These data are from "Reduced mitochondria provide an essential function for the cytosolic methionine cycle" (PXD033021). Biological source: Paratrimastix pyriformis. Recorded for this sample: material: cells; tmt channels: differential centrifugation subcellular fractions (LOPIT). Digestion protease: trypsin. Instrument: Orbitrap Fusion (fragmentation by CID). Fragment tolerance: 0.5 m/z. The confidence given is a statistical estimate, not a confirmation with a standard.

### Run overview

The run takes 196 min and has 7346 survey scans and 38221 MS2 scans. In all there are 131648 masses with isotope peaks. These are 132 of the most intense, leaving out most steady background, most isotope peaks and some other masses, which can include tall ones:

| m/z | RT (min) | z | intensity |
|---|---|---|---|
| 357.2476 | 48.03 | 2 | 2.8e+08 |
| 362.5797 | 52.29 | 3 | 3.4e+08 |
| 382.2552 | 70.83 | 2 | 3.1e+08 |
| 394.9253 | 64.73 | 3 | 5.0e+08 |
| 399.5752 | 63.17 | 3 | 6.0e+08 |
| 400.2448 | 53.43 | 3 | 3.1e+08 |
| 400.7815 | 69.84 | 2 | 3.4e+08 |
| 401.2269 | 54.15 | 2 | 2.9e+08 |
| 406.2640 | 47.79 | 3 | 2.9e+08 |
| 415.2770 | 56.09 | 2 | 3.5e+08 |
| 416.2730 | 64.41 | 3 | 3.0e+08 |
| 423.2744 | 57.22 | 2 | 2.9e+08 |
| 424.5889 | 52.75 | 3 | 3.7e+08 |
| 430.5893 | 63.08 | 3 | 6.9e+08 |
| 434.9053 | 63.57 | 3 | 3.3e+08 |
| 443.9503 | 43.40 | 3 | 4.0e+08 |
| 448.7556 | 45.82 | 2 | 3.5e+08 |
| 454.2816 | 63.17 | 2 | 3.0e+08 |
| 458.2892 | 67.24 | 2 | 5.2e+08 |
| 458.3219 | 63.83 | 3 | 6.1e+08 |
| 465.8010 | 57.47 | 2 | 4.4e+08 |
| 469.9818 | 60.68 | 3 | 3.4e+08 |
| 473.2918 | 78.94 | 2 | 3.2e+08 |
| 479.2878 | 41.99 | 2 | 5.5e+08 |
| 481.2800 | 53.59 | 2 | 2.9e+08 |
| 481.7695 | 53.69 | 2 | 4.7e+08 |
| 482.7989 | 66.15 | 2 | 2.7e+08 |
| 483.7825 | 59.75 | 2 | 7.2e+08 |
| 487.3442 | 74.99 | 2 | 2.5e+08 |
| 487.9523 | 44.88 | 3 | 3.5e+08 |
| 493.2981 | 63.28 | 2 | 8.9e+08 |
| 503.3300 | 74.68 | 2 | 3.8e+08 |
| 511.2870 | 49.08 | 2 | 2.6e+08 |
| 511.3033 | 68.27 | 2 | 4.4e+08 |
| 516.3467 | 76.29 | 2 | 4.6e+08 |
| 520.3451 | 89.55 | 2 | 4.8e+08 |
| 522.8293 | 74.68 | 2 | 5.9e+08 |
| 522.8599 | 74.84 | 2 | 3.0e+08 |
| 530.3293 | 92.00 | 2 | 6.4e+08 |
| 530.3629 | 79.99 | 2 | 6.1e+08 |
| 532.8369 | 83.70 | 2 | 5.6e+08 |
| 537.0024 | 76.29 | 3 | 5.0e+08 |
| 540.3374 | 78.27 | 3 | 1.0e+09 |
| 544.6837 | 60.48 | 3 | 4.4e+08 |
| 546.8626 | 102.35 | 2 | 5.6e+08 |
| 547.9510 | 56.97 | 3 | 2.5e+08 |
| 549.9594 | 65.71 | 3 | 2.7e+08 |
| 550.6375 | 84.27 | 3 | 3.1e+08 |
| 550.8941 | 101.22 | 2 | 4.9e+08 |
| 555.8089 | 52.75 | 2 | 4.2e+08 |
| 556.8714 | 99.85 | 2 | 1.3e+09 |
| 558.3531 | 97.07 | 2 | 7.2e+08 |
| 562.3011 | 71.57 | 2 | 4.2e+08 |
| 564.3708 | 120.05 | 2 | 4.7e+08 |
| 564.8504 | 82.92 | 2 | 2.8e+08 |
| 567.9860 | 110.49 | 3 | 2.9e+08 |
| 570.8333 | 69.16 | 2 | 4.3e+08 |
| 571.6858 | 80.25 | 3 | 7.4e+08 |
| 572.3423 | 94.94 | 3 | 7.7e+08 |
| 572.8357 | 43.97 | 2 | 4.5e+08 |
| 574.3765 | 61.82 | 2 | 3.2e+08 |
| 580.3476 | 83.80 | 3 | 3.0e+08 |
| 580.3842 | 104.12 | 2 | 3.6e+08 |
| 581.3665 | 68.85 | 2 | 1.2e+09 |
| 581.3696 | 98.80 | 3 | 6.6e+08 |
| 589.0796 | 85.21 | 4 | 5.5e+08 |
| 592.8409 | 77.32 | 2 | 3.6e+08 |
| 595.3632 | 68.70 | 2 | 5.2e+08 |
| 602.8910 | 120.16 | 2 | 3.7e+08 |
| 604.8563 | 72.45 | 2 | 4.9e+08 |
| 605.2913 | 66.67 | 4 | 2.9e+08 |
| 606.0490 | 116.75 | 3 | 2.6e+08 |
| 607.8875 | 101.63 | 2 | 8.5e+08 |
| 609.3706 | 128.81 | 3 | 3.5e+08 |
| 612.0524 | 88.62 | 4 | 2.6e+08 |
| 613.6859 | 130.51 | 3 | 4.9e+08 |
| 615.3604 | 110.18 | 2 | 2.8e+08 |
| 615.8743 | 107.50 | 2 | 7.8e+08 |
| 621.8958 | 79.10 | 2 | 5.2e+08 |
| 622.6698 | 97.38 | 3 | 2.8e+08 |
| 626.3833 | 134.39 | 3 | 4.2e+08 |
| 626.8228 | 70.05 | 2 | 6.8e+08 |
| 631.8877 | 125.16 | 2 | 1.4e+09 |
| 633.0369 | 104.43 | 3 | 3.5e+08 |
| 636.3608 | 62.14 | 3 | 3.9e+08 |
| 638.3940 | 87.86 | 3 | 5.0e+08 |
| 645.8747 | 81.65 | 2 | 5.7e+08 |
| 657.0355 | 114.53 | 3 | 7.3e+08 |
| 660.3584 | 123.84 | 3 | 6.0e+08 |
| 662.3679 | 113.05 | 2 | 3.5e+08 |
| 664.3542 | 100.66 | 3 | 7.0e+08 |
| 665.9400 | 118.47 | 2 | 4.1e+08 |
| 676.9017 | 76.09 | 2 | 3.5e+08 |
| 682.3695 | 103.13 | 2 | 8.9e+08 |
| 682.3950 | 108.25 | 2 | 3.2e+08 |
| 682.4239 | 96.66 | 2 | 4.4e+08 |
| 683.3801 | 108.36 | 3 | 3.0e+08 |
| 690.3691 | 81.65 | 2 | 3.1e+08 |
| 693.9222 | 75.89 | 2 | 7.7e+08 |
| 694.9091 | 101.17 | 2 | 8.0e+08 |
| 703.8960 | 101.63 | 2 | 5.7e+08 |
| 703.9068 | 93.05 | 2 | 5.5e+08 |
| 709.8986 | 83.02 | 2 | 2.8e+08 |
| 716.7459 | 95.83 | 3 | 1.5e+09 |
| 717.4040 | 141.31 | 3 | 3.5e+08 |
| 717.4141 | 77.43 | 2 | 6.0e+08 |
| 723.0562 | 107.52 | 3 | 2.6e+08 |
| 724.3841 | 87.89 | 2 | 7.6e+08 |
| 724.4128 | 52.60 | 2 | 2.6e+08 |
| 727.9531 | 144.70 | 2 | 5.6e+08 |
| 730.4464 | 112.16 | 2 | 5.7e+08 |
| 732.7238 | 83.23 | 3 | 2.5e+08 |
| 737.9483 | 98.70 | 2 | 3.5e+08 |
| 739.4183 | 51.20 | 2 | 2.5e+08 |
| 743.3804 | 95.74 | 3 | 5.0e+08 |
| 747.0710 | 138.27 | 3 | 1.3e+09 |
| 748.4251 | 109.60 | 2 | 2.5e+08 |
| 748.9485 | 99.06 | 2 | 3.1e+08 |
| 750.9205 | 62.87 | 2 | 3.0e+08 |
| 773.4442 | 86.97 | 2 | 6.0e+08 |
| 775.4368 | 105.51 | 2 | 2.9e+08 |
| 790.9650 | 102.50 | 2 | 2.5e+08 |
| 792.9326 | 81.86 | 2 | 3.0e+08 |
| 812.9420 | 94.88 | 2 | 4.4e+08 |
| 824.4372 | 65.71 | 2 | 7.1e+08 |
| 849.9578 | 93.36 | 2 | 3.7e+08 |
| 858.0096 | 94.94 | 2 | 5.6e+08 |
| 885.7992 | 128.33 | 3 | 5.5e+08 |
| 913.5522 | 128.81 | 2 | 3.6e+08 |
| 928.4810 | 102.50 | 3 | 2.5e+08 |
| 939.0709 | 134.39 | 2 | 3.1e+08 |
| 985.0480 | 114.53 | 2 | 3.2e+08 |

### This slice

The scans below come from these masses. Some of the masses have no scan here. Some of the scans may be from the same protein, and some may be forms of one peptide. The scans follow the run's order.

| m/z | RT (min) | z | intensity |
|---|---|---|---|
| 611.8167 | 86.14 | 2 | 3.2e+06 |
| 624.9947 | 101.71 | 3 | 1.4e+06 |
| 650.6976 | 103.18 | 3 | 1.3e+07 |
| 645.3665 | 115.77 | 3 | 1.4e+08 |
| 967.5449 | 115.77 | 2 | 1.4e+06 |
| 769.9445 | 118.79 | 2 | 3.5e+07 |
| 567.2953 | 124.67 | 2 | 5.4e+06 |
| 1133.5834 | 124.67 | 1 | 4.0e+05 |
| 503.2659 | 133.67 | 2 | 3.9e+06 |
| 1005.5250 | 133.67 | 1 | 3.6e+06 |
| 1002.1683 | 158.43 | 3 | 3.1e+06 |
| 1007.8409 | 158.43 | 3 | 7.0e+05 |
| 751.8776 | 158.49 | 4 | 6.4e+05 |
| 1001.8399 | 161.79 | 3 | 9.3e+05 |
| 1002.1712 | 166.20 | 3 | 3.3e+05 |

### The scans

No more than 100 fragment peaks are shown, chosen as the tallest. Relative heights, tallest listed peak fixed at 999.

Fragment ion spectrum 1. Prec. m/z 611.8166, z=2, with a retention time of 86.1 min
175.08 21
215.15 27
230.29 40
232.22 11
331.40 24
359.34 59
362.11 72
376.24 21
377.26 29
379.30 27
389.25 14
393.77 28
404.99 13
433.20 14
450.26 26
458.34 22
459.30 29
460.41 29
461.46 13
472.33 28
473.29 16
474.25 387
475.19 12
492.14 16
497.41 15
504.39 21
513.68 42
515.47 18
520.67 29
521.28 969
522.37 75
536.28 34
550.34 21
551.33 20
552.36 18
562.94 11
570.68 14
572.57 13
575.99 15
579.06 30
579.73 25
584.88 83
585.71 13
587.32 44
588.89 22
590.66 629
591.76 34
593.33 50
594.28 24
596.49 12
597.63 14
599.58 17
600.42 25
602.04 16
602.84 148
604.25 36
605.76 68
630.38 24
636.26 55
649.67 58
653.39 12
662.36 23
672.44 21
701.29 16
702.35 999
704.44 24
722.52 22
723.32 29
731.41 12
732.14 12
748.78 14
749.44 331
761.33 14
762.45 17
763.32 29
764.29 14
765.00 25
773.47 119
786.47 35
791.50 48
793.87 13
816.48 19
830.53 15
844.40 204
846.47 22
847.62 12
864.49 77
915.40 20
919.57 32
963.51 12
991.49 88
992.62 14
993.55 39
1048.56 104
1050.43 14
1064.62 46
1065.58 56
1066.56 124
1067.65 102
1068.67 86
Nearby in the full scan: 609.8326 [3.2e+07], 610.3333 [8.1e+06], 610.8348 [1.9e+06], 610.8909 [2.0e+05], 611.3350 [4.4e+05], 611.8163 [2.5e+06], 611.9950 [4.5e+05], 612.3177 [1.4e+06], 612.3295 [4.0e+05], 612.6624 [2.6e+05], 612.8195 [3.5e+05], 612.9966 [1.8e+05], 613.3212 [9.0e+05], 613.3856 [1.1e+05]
Fragment annotation:
175.08: y1 +R
379.30: y3 +FG
450.26: y4 +A
521.28: y5 +A
636.26: y6 +N(+0.98)
749.44: y7 +L
864.49: y8 +D
359.34: b1 +(+229.16)-E
474.25: b2 +D
587.32: b3 +L
702.35: b4 +N(+0.98)
773.47: b5 +A
844.40: b6 +A
991.49: b7 +F
1048.56: b8 +G
215.15: y2-NH3
846.47: y8-H2O
602.84: precursor-H2O^2+
475.19: b2 13C
522.37: y5 13C
847.62: y8-H2O 13C
992.62: b7 13C
Candidate peptides:
  (+229.16)-EDLN(+0.98)AAFGR	high

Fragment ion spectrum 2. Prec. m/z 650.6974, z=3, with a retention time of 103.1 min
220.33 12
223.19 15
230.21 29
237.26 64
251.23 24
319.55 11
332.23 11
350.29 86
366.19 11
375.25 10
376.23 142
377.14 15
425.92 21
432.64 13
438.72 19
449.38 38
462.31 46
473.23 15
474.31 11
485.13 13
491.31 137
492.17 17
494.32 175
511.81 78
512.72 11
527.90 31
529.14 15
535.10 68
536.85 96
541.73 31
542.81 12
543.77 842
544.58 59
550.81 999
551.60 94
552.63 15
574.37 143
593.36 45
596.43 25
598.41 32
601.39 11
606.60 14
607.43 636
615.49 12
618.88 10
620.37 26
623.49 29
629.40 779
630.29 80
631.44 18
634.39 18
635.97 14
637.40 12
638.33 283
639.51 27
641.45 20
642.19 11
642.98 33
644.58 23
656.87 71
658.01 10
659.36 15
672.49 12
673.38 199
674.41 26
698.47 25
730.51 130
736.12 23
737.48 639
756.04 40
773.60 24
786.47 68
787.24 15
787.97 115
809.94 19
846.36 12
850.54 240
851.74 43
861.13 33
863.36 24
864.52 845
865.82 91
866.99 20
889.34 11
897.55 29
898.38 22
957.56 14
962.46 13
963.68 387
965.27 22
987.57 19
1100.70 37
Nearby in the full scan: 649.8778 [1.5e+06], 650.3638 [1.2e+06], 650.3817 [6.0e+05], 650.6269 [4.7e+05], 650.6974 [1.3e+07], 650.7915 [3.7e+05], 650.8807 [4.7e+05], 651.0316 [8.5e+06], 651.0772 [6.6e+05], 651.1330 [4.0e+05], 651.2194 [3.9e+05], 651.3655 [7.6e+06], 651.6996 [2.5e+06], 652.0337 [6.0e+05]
Fragment annotation:
376.23: y1 +K(+229.16)
491.31: y2 +D
638.33: y3 +M(+15.99)
737.48: y4 +V
850.54: y5 +I
425.92: y5^2+
494.32: y6^2+ +H
543.77: y7^2+ +V
864.52: b6
963.68: b7 +V
1100.70: b8 +H
550.81: b8^2+
607.43: b9^2+ +I
656.87: b10^2+ +V
730.51: b11^2+ +M(+15.99)
598.41: b9-H2O^2+
377.14: y1 13C
492.17: y2 13C
639.51: y3 13C
Candidate peptides:
  (+229.16)-FGTITDVHIVM(+15.99)DK(+229.16)	high

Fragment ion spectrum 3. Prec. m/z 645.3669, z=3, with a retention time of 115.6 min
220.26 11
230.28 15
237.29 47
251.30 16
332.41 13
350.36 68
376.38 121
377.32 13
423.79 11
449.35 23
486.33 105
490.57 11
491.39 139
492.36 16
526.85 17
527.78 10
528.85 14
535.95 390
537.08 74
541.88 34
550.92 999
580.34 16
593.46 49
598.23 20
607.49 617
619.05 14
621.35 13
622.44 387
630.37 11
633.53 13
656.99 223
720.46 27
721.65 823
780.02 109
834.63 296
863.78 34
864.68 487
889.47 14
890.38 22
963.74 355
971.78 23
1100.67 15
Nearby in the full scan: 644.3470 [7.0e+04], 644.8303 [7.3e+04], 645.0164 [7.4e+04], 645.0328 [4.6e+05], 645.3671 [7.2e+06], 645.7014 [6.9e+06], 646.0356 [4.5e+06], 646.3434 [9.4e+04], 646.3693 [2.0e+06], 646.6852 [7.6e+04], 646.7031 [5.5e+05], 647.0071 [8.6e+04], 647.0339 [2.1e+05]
Relative to scan 2, the neutral mass is about 15.99 Da lighter. Recurring here: that scan's b6, b7, b8^2+, b9^2+, b10^2+, y1 and y2. Shifted by that mass, divided by the ion's charge: that scan's y3 to 622.44, y4 to 721.65, y5 to 834.63, y6^2+ to 486.33, y7^2+ to 535.95.
Fragment annotation:
376.38: y1 +K(+229.16)
491.39: y2 +D
622.44: y3 +M
721.65: y4 +V
834.63: y5 +I
971.78: y6 +H
486.33: y6^2+
535.95: y7^2+ +V
593.46: y8^2+ +D
864.68: b6
963.74: b7 +V
550.92: b8^2+ +H
607.49: b9^2+ +I
656.99: b10^2+ +V
541.88: b8-H2O^2+
492.36: y2 13C
Candidate peptides:
  (+229.16)-FGTITDVHIVMDK(+229.16)	high

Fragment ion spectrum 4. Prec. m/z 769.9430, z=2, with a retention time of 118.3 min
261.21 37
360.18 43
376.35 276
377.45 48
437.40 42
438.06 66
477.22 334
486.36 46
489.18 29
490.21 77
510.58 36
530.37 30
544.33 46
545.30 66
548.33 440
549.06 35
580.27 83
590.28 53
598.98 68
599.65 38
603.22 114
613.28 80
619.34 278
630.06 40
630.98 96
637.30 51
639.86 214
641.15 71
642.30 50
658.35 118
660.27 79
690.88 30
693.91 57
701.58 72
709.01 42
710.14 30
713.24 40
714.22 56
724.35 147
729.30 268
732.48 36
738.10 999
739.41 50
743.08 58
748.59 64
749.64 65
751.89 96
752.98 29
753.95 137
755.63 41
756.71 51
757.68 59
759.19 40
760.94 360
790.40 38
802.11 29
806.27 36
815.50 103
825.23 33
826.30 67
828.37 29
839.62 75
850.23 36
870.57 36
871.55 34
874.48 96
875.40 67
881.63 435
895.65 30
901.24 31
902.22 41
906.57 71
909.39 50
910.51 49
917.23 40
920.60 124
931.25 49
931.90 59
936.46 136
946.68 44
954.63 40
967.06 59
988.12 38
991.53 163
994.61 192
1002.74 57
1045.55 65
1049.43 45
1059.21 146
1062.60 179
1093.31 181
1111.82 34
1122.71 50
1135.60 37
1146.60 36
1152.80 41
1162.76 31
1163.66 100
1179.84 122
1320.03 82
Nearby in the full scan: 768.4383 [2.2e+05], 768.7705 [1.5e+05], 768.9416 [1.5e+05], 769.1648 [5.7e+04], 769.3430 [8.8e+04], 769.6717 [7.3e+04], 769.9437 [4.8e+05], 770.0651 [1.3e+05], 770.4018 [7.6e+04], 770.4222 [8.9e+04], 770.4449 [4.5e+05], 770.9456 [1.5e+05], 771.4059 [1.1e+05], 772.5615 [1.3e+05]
Fragment annotation:
376.35: y1 +K(+229.16)
477.22: y2 +T
548.33: y3 +A
619.34: y4 +A
881.63: y6 +DF
994.61: y7 +L
1122.71: y8 +Q
1179.84: y9 +G
639.86: y10^2+ +V
261.21: b2 +LF
360.18: b3 +V
545.30: b5 +GQ
658.35: b6 +L
920.60: b8 +DF
991.53: b9 +A
1062.60: b10 +A
1163.66: b11 +T
530.37: y3-H2O
1162.76: y9-NH3
630.98: y10-H2O^2+
1045.55: b10-NH3
1146.60: b11-NH3
760.94: precursor-H2O^2+
377.45: y1 13C
Candidate peptides:
  LFVGQLDFAATK(+229.16)	high

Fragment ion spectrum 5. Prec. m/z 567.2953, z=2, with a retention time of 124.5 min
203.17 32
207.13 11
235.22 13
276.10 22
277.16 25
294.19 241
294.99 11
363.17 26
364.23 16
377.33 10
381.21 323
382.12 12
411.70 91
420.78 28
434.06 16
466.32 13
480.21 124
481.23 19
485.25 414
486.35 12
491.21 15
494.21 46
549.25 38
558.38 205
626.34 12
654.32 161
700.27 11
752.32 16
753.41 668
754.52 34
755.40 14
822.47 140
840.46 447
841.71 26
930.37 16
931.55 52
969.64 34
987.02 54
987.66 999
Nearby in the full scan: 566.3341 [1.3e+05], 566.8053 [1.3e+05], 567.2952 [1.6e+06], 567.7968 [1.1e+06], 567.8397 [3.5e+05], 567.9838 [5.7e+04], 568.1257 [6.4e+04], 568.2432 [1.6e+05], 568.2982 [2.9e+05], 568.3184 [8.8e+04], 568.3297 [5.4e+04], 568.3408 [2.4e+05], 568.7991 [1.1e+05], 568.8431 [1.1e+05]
Fragment annotation:
294.19: y2 +FQ
381.21: y3 +S
480.21: y4 +V
654.32: b4
753.41: b5 +V
840.46: b6 +S
987.66: b7 +F
276.10: y2-H2O
277.16: y2-NH3
363.17: y3-H2O
822.47: b6-H2O
969.64: b7-H2O
558.38: precursor-H2O^2+
382.12: y3 13C
481.23: y4 13C
754.52: b5 13C
Candidate peptides:
  (+229.16)-GFGYVSFQ	high

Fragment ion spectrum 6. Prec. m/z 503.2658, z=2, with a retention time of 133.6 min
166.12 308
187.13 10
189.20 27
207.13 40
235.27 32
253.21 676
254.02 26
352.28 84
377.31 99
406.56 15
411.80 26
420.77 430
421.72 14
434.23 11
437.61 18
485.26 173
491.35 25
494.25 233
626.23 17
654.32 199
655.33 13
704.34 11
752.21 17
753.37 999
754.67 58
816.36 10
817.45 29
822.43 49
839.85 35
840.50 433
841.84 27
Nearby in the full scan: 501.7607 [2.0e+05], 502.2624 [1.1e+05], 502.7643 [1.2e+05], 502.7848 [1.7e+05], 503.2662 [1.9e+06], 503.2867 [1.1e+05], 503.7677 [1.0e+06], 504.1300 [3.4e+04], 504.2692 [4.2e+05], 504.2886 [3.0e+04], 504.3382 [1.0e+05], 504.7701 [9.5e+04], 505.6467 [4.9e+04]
Compared with scan 5, the neutral mass is about 128.06 Da lighter. The peaks in common include scan 5's b4, b5 and b6. Shifted by that mass: scan 5's y2 to 166.12 (y1 here), y3 to 253.21 (y2 here), y4 to 352.28 (y3 here).
Fragment annotation:
166.12: y1 +F
253.21: y2 +S
352.28: y3 +V
491.35: b3 +(+229.16)-GFG
654.32: b4 +Y
753.37: b5 +V
840.50: b6 +S
235.27: y2-H2O
822.43: b6-H2O
494.25: precursor-H2O^2+
655.33: b4 13C
Candidate peptides:
  (+229.16)-GFGYVSF	high

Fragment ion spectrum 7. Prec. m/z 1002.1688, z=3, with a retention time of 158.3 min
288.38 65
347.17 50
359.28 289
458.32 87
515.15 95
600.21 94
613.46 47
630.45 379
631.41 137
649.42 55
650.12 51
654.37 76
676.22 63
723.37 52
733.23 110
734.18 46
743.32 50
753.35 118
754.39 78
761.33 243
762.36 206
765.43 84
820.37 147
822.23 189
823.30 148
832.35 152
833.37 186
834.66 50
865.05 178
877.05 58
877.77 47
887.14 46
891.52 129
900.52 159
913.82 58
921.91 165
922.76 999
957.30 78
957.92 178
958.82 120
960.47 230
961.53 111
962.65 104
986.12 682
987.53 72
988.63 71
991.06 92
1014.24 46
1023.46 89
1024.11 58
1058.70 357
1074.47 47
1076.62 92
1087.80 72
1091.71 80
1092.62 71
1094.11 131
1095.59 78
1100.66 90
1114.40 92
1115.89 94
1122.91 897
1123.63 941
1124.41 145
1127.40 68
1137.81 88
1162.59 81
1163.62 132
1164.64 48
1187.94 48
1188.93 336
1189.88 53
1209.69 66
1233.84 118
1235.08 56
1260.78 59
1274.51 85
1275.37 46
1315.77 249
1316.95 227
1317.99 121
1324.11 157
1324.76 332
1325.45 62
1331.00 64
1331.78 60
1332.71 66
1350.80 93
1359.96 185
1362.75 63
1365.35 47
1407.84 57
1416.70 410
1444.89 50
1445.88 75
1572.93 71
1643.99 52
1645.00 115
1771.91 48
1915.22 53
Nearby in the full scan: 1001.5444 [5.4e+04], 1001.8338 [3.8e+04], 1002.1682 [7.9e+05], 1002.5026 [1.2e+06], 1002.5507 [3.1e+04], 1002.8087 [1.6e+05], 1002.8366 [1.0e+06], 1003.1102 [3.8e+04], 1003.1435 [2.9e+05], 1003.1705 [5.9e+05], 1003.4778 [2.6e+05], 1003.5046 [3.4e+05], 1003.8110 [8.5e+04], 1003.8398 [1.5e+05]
Relative to scan 5, the neutral mass is about 1870.91 Da heavier. Shared peaks include scan 5's b4, b5 and b7.
Fragment annotation:
288.38: y2 +IR
359.28: y3 +A
458.32: y4 +V
515.15: y5 +G
630.45: y6 +N(+0.98)
761.33: y7 +M
832.35: y8 +A
960.47: y9 +Q
1091.71: y10 +M
1162.59: y11 +A
1233.84: y12 +A
1359.96: y25^2+
654.37: b4
753.35: b5 +V
987.53: b7 +SF
1315.77: b10 +QTV
1444.89: b11 +E
1572.93: b12 +Q
1643.99: b13 +A
1771.91: b14 +Q
921.91: b15^2+ +A
957.92: b16^2+ +A
1023.46: b17^2+ +M
1122.91: b19^2+ +QA
1274.51: b22^2+ +MN(+0.98)G
1324.11: b23^2+ +V
743.32: y7-H2O
1014.24: b17-H2O^2+
1416.70: a11
631.41: y6 13C
961.53: y9 13C
1092.62: y10 13C
1316.95: b10 13C
Candidate peptides:
  (+229.16)-GFGYVSFQTVEQAQAAMQAMN(+0.98)GVAIR	fairly high

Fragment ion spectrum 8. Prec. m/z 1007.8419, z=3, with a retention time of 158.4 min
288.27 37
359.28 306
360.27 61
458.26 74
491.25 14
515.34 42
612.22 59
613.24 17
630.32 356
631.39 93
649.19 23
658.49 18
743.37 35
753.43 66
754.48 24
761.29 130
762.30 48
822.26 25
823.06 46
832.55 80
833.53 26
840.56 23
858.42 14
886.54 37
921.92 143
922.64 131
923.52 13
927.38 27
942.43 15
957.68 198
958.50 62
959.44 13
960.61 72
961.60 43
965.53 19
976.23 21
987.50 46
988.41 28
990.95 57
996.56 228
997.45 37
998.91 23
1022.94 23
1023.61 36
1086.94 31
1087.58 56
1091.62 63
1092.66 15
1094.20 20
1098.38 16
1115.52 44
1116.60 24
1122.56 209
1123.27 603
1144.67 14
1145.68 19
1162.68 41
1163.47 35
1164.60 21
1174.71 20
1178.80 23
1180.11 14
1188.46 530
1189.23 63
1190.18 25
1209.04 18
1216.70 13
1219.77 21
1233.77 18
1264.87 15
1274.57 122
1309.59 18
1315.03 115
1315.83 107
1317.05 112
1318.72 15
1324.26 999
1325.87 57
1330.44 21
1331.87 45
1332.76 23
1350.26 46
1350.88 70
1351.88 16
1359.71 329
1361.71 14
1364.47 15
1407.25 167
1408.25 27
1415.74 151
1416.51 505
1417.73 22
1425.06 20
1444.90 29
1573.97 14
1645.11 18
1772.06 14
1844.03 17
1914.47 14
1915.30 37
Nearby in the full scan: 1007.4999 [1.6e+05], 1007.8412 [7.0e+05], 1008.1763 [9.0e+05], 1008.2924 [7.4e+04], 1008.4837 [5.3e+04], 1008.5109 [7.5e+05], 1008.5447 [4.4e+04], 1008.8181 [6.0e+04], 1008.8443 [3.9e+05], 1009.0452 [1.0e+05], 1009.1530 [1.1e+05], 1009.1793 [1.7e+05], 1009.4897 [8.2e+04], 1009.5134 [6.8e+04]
Fragment annotation:
288.27: y2 +IR
359.28: y3 +A
458.26: y4 +V
515.34: y5 +G
630.32: y6 +N(+0.98)
753.43: b5
840.56: b6 +S
987.50: b7 +F
1115.52: b8 +Q
1444.90: b11 +TVE
886.54: b14^2+ +QAQ
921.92: b15^2+ +A
957.68: b16^2+ +A
1022.94: b17^2+ +M
1122.56: b19^2+ +QA
1331.87: b23^2+
360.27: y3 13C
631.39: y6 13C
754.48: b5 13C
988.41: b7 13C
1116.60: b8 13C
Candidate peptides:
  (+229.16)-GFGYVSFQTVEQAQAAMQAM(+15.99)N(+0.98)GVAIR via the M+1 peak	fairly high

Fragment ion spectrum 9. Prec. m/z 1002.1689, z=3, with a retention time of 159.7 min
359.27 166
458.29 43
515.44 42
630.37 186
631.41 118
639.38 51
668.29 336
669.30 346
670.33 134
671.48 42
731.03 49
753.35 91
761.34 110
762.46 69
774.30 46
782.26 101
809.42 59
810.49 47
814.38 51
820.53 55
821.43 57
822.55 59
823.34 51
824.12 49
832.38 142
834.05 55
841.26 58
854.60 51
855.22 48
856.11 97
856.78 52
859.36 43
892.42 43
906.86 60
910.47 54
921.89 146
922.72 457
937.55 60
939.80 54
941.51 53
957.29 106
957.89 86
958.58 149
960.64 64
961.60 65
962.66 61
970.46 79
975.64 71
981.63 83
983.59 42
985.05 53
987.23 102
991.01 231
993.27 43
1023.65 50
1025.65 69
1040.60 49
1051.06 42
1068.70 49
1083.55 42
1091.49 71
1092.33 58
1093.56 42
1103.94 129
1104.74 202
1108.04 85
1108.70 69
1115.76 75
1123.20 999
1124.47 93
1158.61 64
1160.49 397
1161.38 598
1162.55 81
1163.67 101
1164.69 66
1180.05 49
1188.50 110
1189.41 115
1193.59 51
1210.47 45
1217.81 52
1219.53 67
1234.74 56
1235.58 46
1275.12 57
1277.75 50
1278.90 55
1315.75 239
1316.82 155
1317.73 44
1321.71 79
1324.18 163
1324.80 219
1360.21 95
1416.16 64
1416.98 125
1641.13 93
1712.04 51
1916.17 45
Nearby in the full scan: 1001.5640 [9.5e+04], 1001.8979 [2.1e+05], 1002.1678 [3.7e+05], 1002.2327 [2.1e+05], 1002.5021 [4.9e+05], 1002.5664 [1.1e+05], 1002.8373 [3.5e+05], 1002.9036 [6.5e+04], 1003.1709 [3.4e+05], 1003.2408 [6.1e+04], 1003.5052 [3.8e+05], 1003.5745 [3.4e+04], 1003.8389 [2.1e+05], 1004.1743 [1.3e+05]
The same precursor as scan 7. Shared peaks include that scan's y3, y4, y5, y6, y7, y8, y9 and y10.
Fragment annotation:
359.27: y3 +AIR
458.29: y4 +V
515.44: y5 +G
630.37: y6 +N(+0.98)
761.34: y7 +M
832.38: y8 +A
960.64: y9 +Q
1091.49: y10 +M
753.35: b5
1115.76: b8 +SFQ
1315.75: b10 +TV
921.89: b15^2+
957.29: b16^2+ +A
1188.50: b20^2+ or a9
762.46: y7 13C
1092.33: y10 13C
1316.82: b10 13C
Candidate peptides:
  (+229.16)-GFGYVSFQTVEQAQAAMQAMN(+0.98)GVAIR	fairly high

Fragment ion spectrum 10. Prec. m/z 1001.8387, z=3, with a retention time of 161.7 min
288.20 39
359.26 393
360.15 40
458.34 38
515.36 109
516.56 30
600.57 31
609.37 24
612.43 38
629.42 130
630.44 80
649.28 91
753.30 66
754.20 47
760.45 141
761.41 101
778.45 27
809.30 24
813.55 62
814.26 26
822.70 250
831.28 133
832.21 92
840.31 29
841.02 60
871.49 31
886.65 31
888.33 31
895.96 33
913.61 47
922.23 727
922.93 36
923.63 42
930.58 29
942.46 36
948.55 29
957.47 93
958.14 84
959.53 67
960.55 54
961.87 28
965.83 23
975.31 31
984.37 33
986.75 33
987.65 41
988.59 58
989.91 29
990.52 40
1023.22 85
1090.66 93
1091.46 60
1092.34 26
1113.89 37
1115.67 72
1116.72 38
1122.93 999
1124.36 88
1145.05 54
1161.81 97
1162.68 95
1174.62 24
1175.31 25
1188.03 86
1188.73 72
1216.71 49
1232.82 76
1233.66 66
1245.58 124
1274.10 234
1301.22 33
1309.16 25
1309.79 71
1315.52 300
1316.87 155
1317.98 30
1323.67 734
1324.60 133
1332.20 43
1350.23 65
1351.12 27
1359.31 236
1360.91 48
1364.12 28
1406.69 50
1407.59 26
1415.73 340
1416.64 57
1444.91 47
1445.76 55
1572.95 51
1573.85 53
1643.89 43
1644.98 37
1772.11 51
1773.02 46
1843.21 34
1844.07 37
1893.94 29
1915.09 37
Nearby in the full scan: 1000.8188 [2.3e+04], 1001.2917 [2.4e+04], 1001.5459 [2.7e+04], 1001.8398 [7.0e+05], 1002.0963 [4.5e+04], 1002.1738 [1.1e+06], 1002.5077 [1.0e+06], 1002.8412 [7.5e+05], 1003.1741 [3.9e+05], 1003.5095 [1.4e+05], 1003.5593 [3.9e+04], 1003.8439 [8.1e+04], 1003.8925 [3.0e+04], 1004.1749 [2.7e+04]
Compared with scan 7, this peptide measures about 0.99 Da lighter. The peaks in common include scan 7's b16^2+, b17^2+, b19^2+, b22^2+, y2, y3, y4 and y5.
Fragment annotation:
288.20: y2 +IR
359.26: y3 +A
458.34: y4 +V
515.36: y5 +G
629.42: y6 +N
760.45: y7 +M
959.53: y9 +QA
1090.66: y10 +M
1161.81: y11 +A
1359.31: y25^2+
987.65: b7
1115.67: b8 +Q
1216.71: b9 +T
1315.52: b10 +V
1572.95: b12 +EQ
1643.89: b13 +A
822.70: b13^2+
922.23: b15^2+ +QA
957.47: b16^2+ +A
1023.22: b17^2+ +M
1122.93: b19^2+ +QA
1188.03: b20^2+ +M
1245.58: b21^2+ +N
1274.10: b22^2+ +G
612.43: y6-NH3
942.46: y9-NH3
948.55: b16-H2O^2+
360.15: y3 13C
1091.46: y10 13C
1116.72: b8 13C
1573.85: b12 13C
1644.98: b13 13C
Candidate peptides:
  (+229.16)-GFGYVSFQTVEQAQAAMQAMNGVAIR	high

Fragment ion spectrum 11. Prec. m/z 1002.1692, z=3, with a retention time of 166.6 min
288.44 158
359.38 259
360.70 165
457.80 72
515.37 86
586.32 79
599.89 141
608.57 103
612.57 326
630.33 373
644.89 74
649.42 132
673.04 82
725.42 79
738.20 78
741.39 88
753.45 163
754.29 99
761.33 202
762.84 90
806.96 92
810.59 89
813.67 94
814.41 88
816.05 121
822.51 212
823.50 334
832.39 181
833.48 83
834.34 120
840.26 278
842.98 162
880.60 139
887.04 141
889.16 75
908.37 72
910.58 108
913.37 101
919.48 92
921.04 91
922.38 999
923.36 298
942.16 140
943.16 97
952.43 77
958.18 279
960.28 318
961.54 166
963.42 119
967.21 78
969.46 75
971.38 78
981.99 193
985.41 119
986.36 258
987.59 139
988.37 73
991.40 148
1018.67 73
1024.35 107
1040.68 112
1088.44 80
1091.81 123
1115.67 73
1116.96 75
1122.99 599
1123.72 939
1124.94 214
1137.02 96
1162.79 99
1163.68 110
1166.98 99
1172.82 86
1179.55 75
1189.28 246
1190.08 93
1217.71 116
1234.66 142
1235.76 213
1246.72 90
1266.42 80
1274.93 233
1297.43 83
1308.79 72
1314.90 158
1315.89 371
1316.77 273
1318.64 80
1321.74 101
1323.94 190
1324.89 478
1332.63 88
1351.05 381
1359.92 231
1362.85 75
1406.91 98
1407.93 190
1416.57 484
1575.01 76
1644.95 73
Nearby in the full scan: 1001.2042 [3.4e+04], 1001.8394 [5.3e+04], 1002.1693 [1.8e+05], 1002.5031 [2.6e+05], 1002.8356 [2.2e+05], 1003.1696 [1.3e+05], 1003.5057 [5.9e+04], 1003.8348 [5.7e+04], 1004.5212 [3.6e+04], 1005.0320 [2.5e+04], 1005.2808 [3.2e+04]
Same precursor as scan 9, but 7 min later. Shared peaks include scan 9's b10, b15^2+, y3, y5, y6, y7, y8 and y9.
Fragment annotation:
359.38: y3 +AIR
515.37: y5 +GV
630.33: y6 +N(+0.98)
761.33: y7 +M
832.39: y8 +A
960.28: y9 +Q
1359.92: y25^2+
753.45: b5
840.26: b6 +S
1115.67: b8 +FQ
1315.89: b10 +TV
922.38: b15^2+
1122.99: b19^2+
1323.94: b23^2+
814.41: y8-H2O
969.46: b7-H2O
725.42: a5
822.51: b13^2+ or b6-H2O
754.29: b5 13C
833.48: y8 13C
1316.77: b10 13C
Candidate peptides:
  (+229.16)-GFGYVSFQTVEQAQAAMQAMN(+0.98)GVAIR	fairly high

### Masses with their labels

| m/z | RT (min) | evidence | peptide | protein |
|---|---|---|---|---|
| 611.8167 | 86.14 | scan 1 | (+229.16)-EDLN(+0.98)AAFGR | Nucleolin S homeolog (A0ABQ8UBH7) |
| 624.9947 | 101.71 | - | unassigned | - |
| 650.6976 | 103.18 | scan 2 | (+229.16)-FGTITDVHIVM(+15.99)DK(+229.16) | Nucleolin S homeolog (A0ABQ8UBH7) |
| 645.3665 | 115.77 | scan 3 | (+229.16)-FGTITDVHIVMDK(+229.16) | Nucleolin S homeolog (A0ABQ8UBH7) |
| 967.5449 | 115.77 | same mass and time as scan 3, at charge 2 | (+229.16)-FGTITDVHIVMDK(+229.16) | Nucleolin S homeolog (A0ABQ8UBH7) |
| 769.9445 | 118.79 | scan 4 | LFVGQLDFAATK(+229.16) | Nucleolin S homeolog (A0ABQ8UBH7) |
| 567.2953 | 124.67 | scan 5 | (+229.16)-GFGYVSFQ | Nucleolin S homeolog (A0ABQ8UBH7) |
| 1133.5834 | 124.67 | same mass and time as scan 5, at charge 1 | (+229.16)-GFGYVSFQ | Nucleolin S homeolog (A0ABQ8UBH7) |
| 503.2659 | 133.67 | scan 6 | (+229.16)-GFGYVSF | Nucleolin S homeolog (A0ABQ8UBH7) |
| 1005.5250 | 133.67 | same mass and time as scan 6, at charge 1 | (+229.16)-GFGYVSF | Nucleolin S homeolog (A0ABQ8UBH7) |
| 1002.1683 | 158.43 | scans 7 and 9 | (+229.16)-GFGYVSFQTVEQAQAAMQAMN(+0.98)GVAIR | Nucleolin S homeolog (A0ABQ8UBH7) |
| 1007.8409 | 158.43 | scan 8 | (+229.16)-GFGYVSFQTVEQAQAAMQAM(+15.99)N(+0.98)GVAIR via the M+1 peak | Nucleolin S homeolog (A0ABQ8UBH7) |
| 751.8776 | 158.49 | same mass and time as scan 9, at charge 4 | (+229.16)-GFGYVSFQTVEQAQAAMQAMN(+0.98)GVAIR | Nucleolin S homeolog (A0ABQ8UBH7) |
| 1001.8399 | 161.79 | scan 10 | (+229.16)-GFGYVSFQTVEQAQAAMQAMNGVAIR | Nucleolin S homeolog (A0ABQ8UBH7) |
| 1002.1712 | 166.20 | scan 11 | (+229.16)-GFGYVSFQTVEQAQAAMQAMN(+0.98)GVAIR | Nucleolin S homeolog (A0ABQ8UBH7) |

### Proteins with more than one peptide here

- Scans 1, 2, 3, 4, 5, 6, 7, 8, 9, 10 and 11: 6 peptides of Nucleolin S homeolog (PAPYR_8034, A0ABQ8UBH7). These scans cover residues 458-491 and 498-523 of its 562 residues.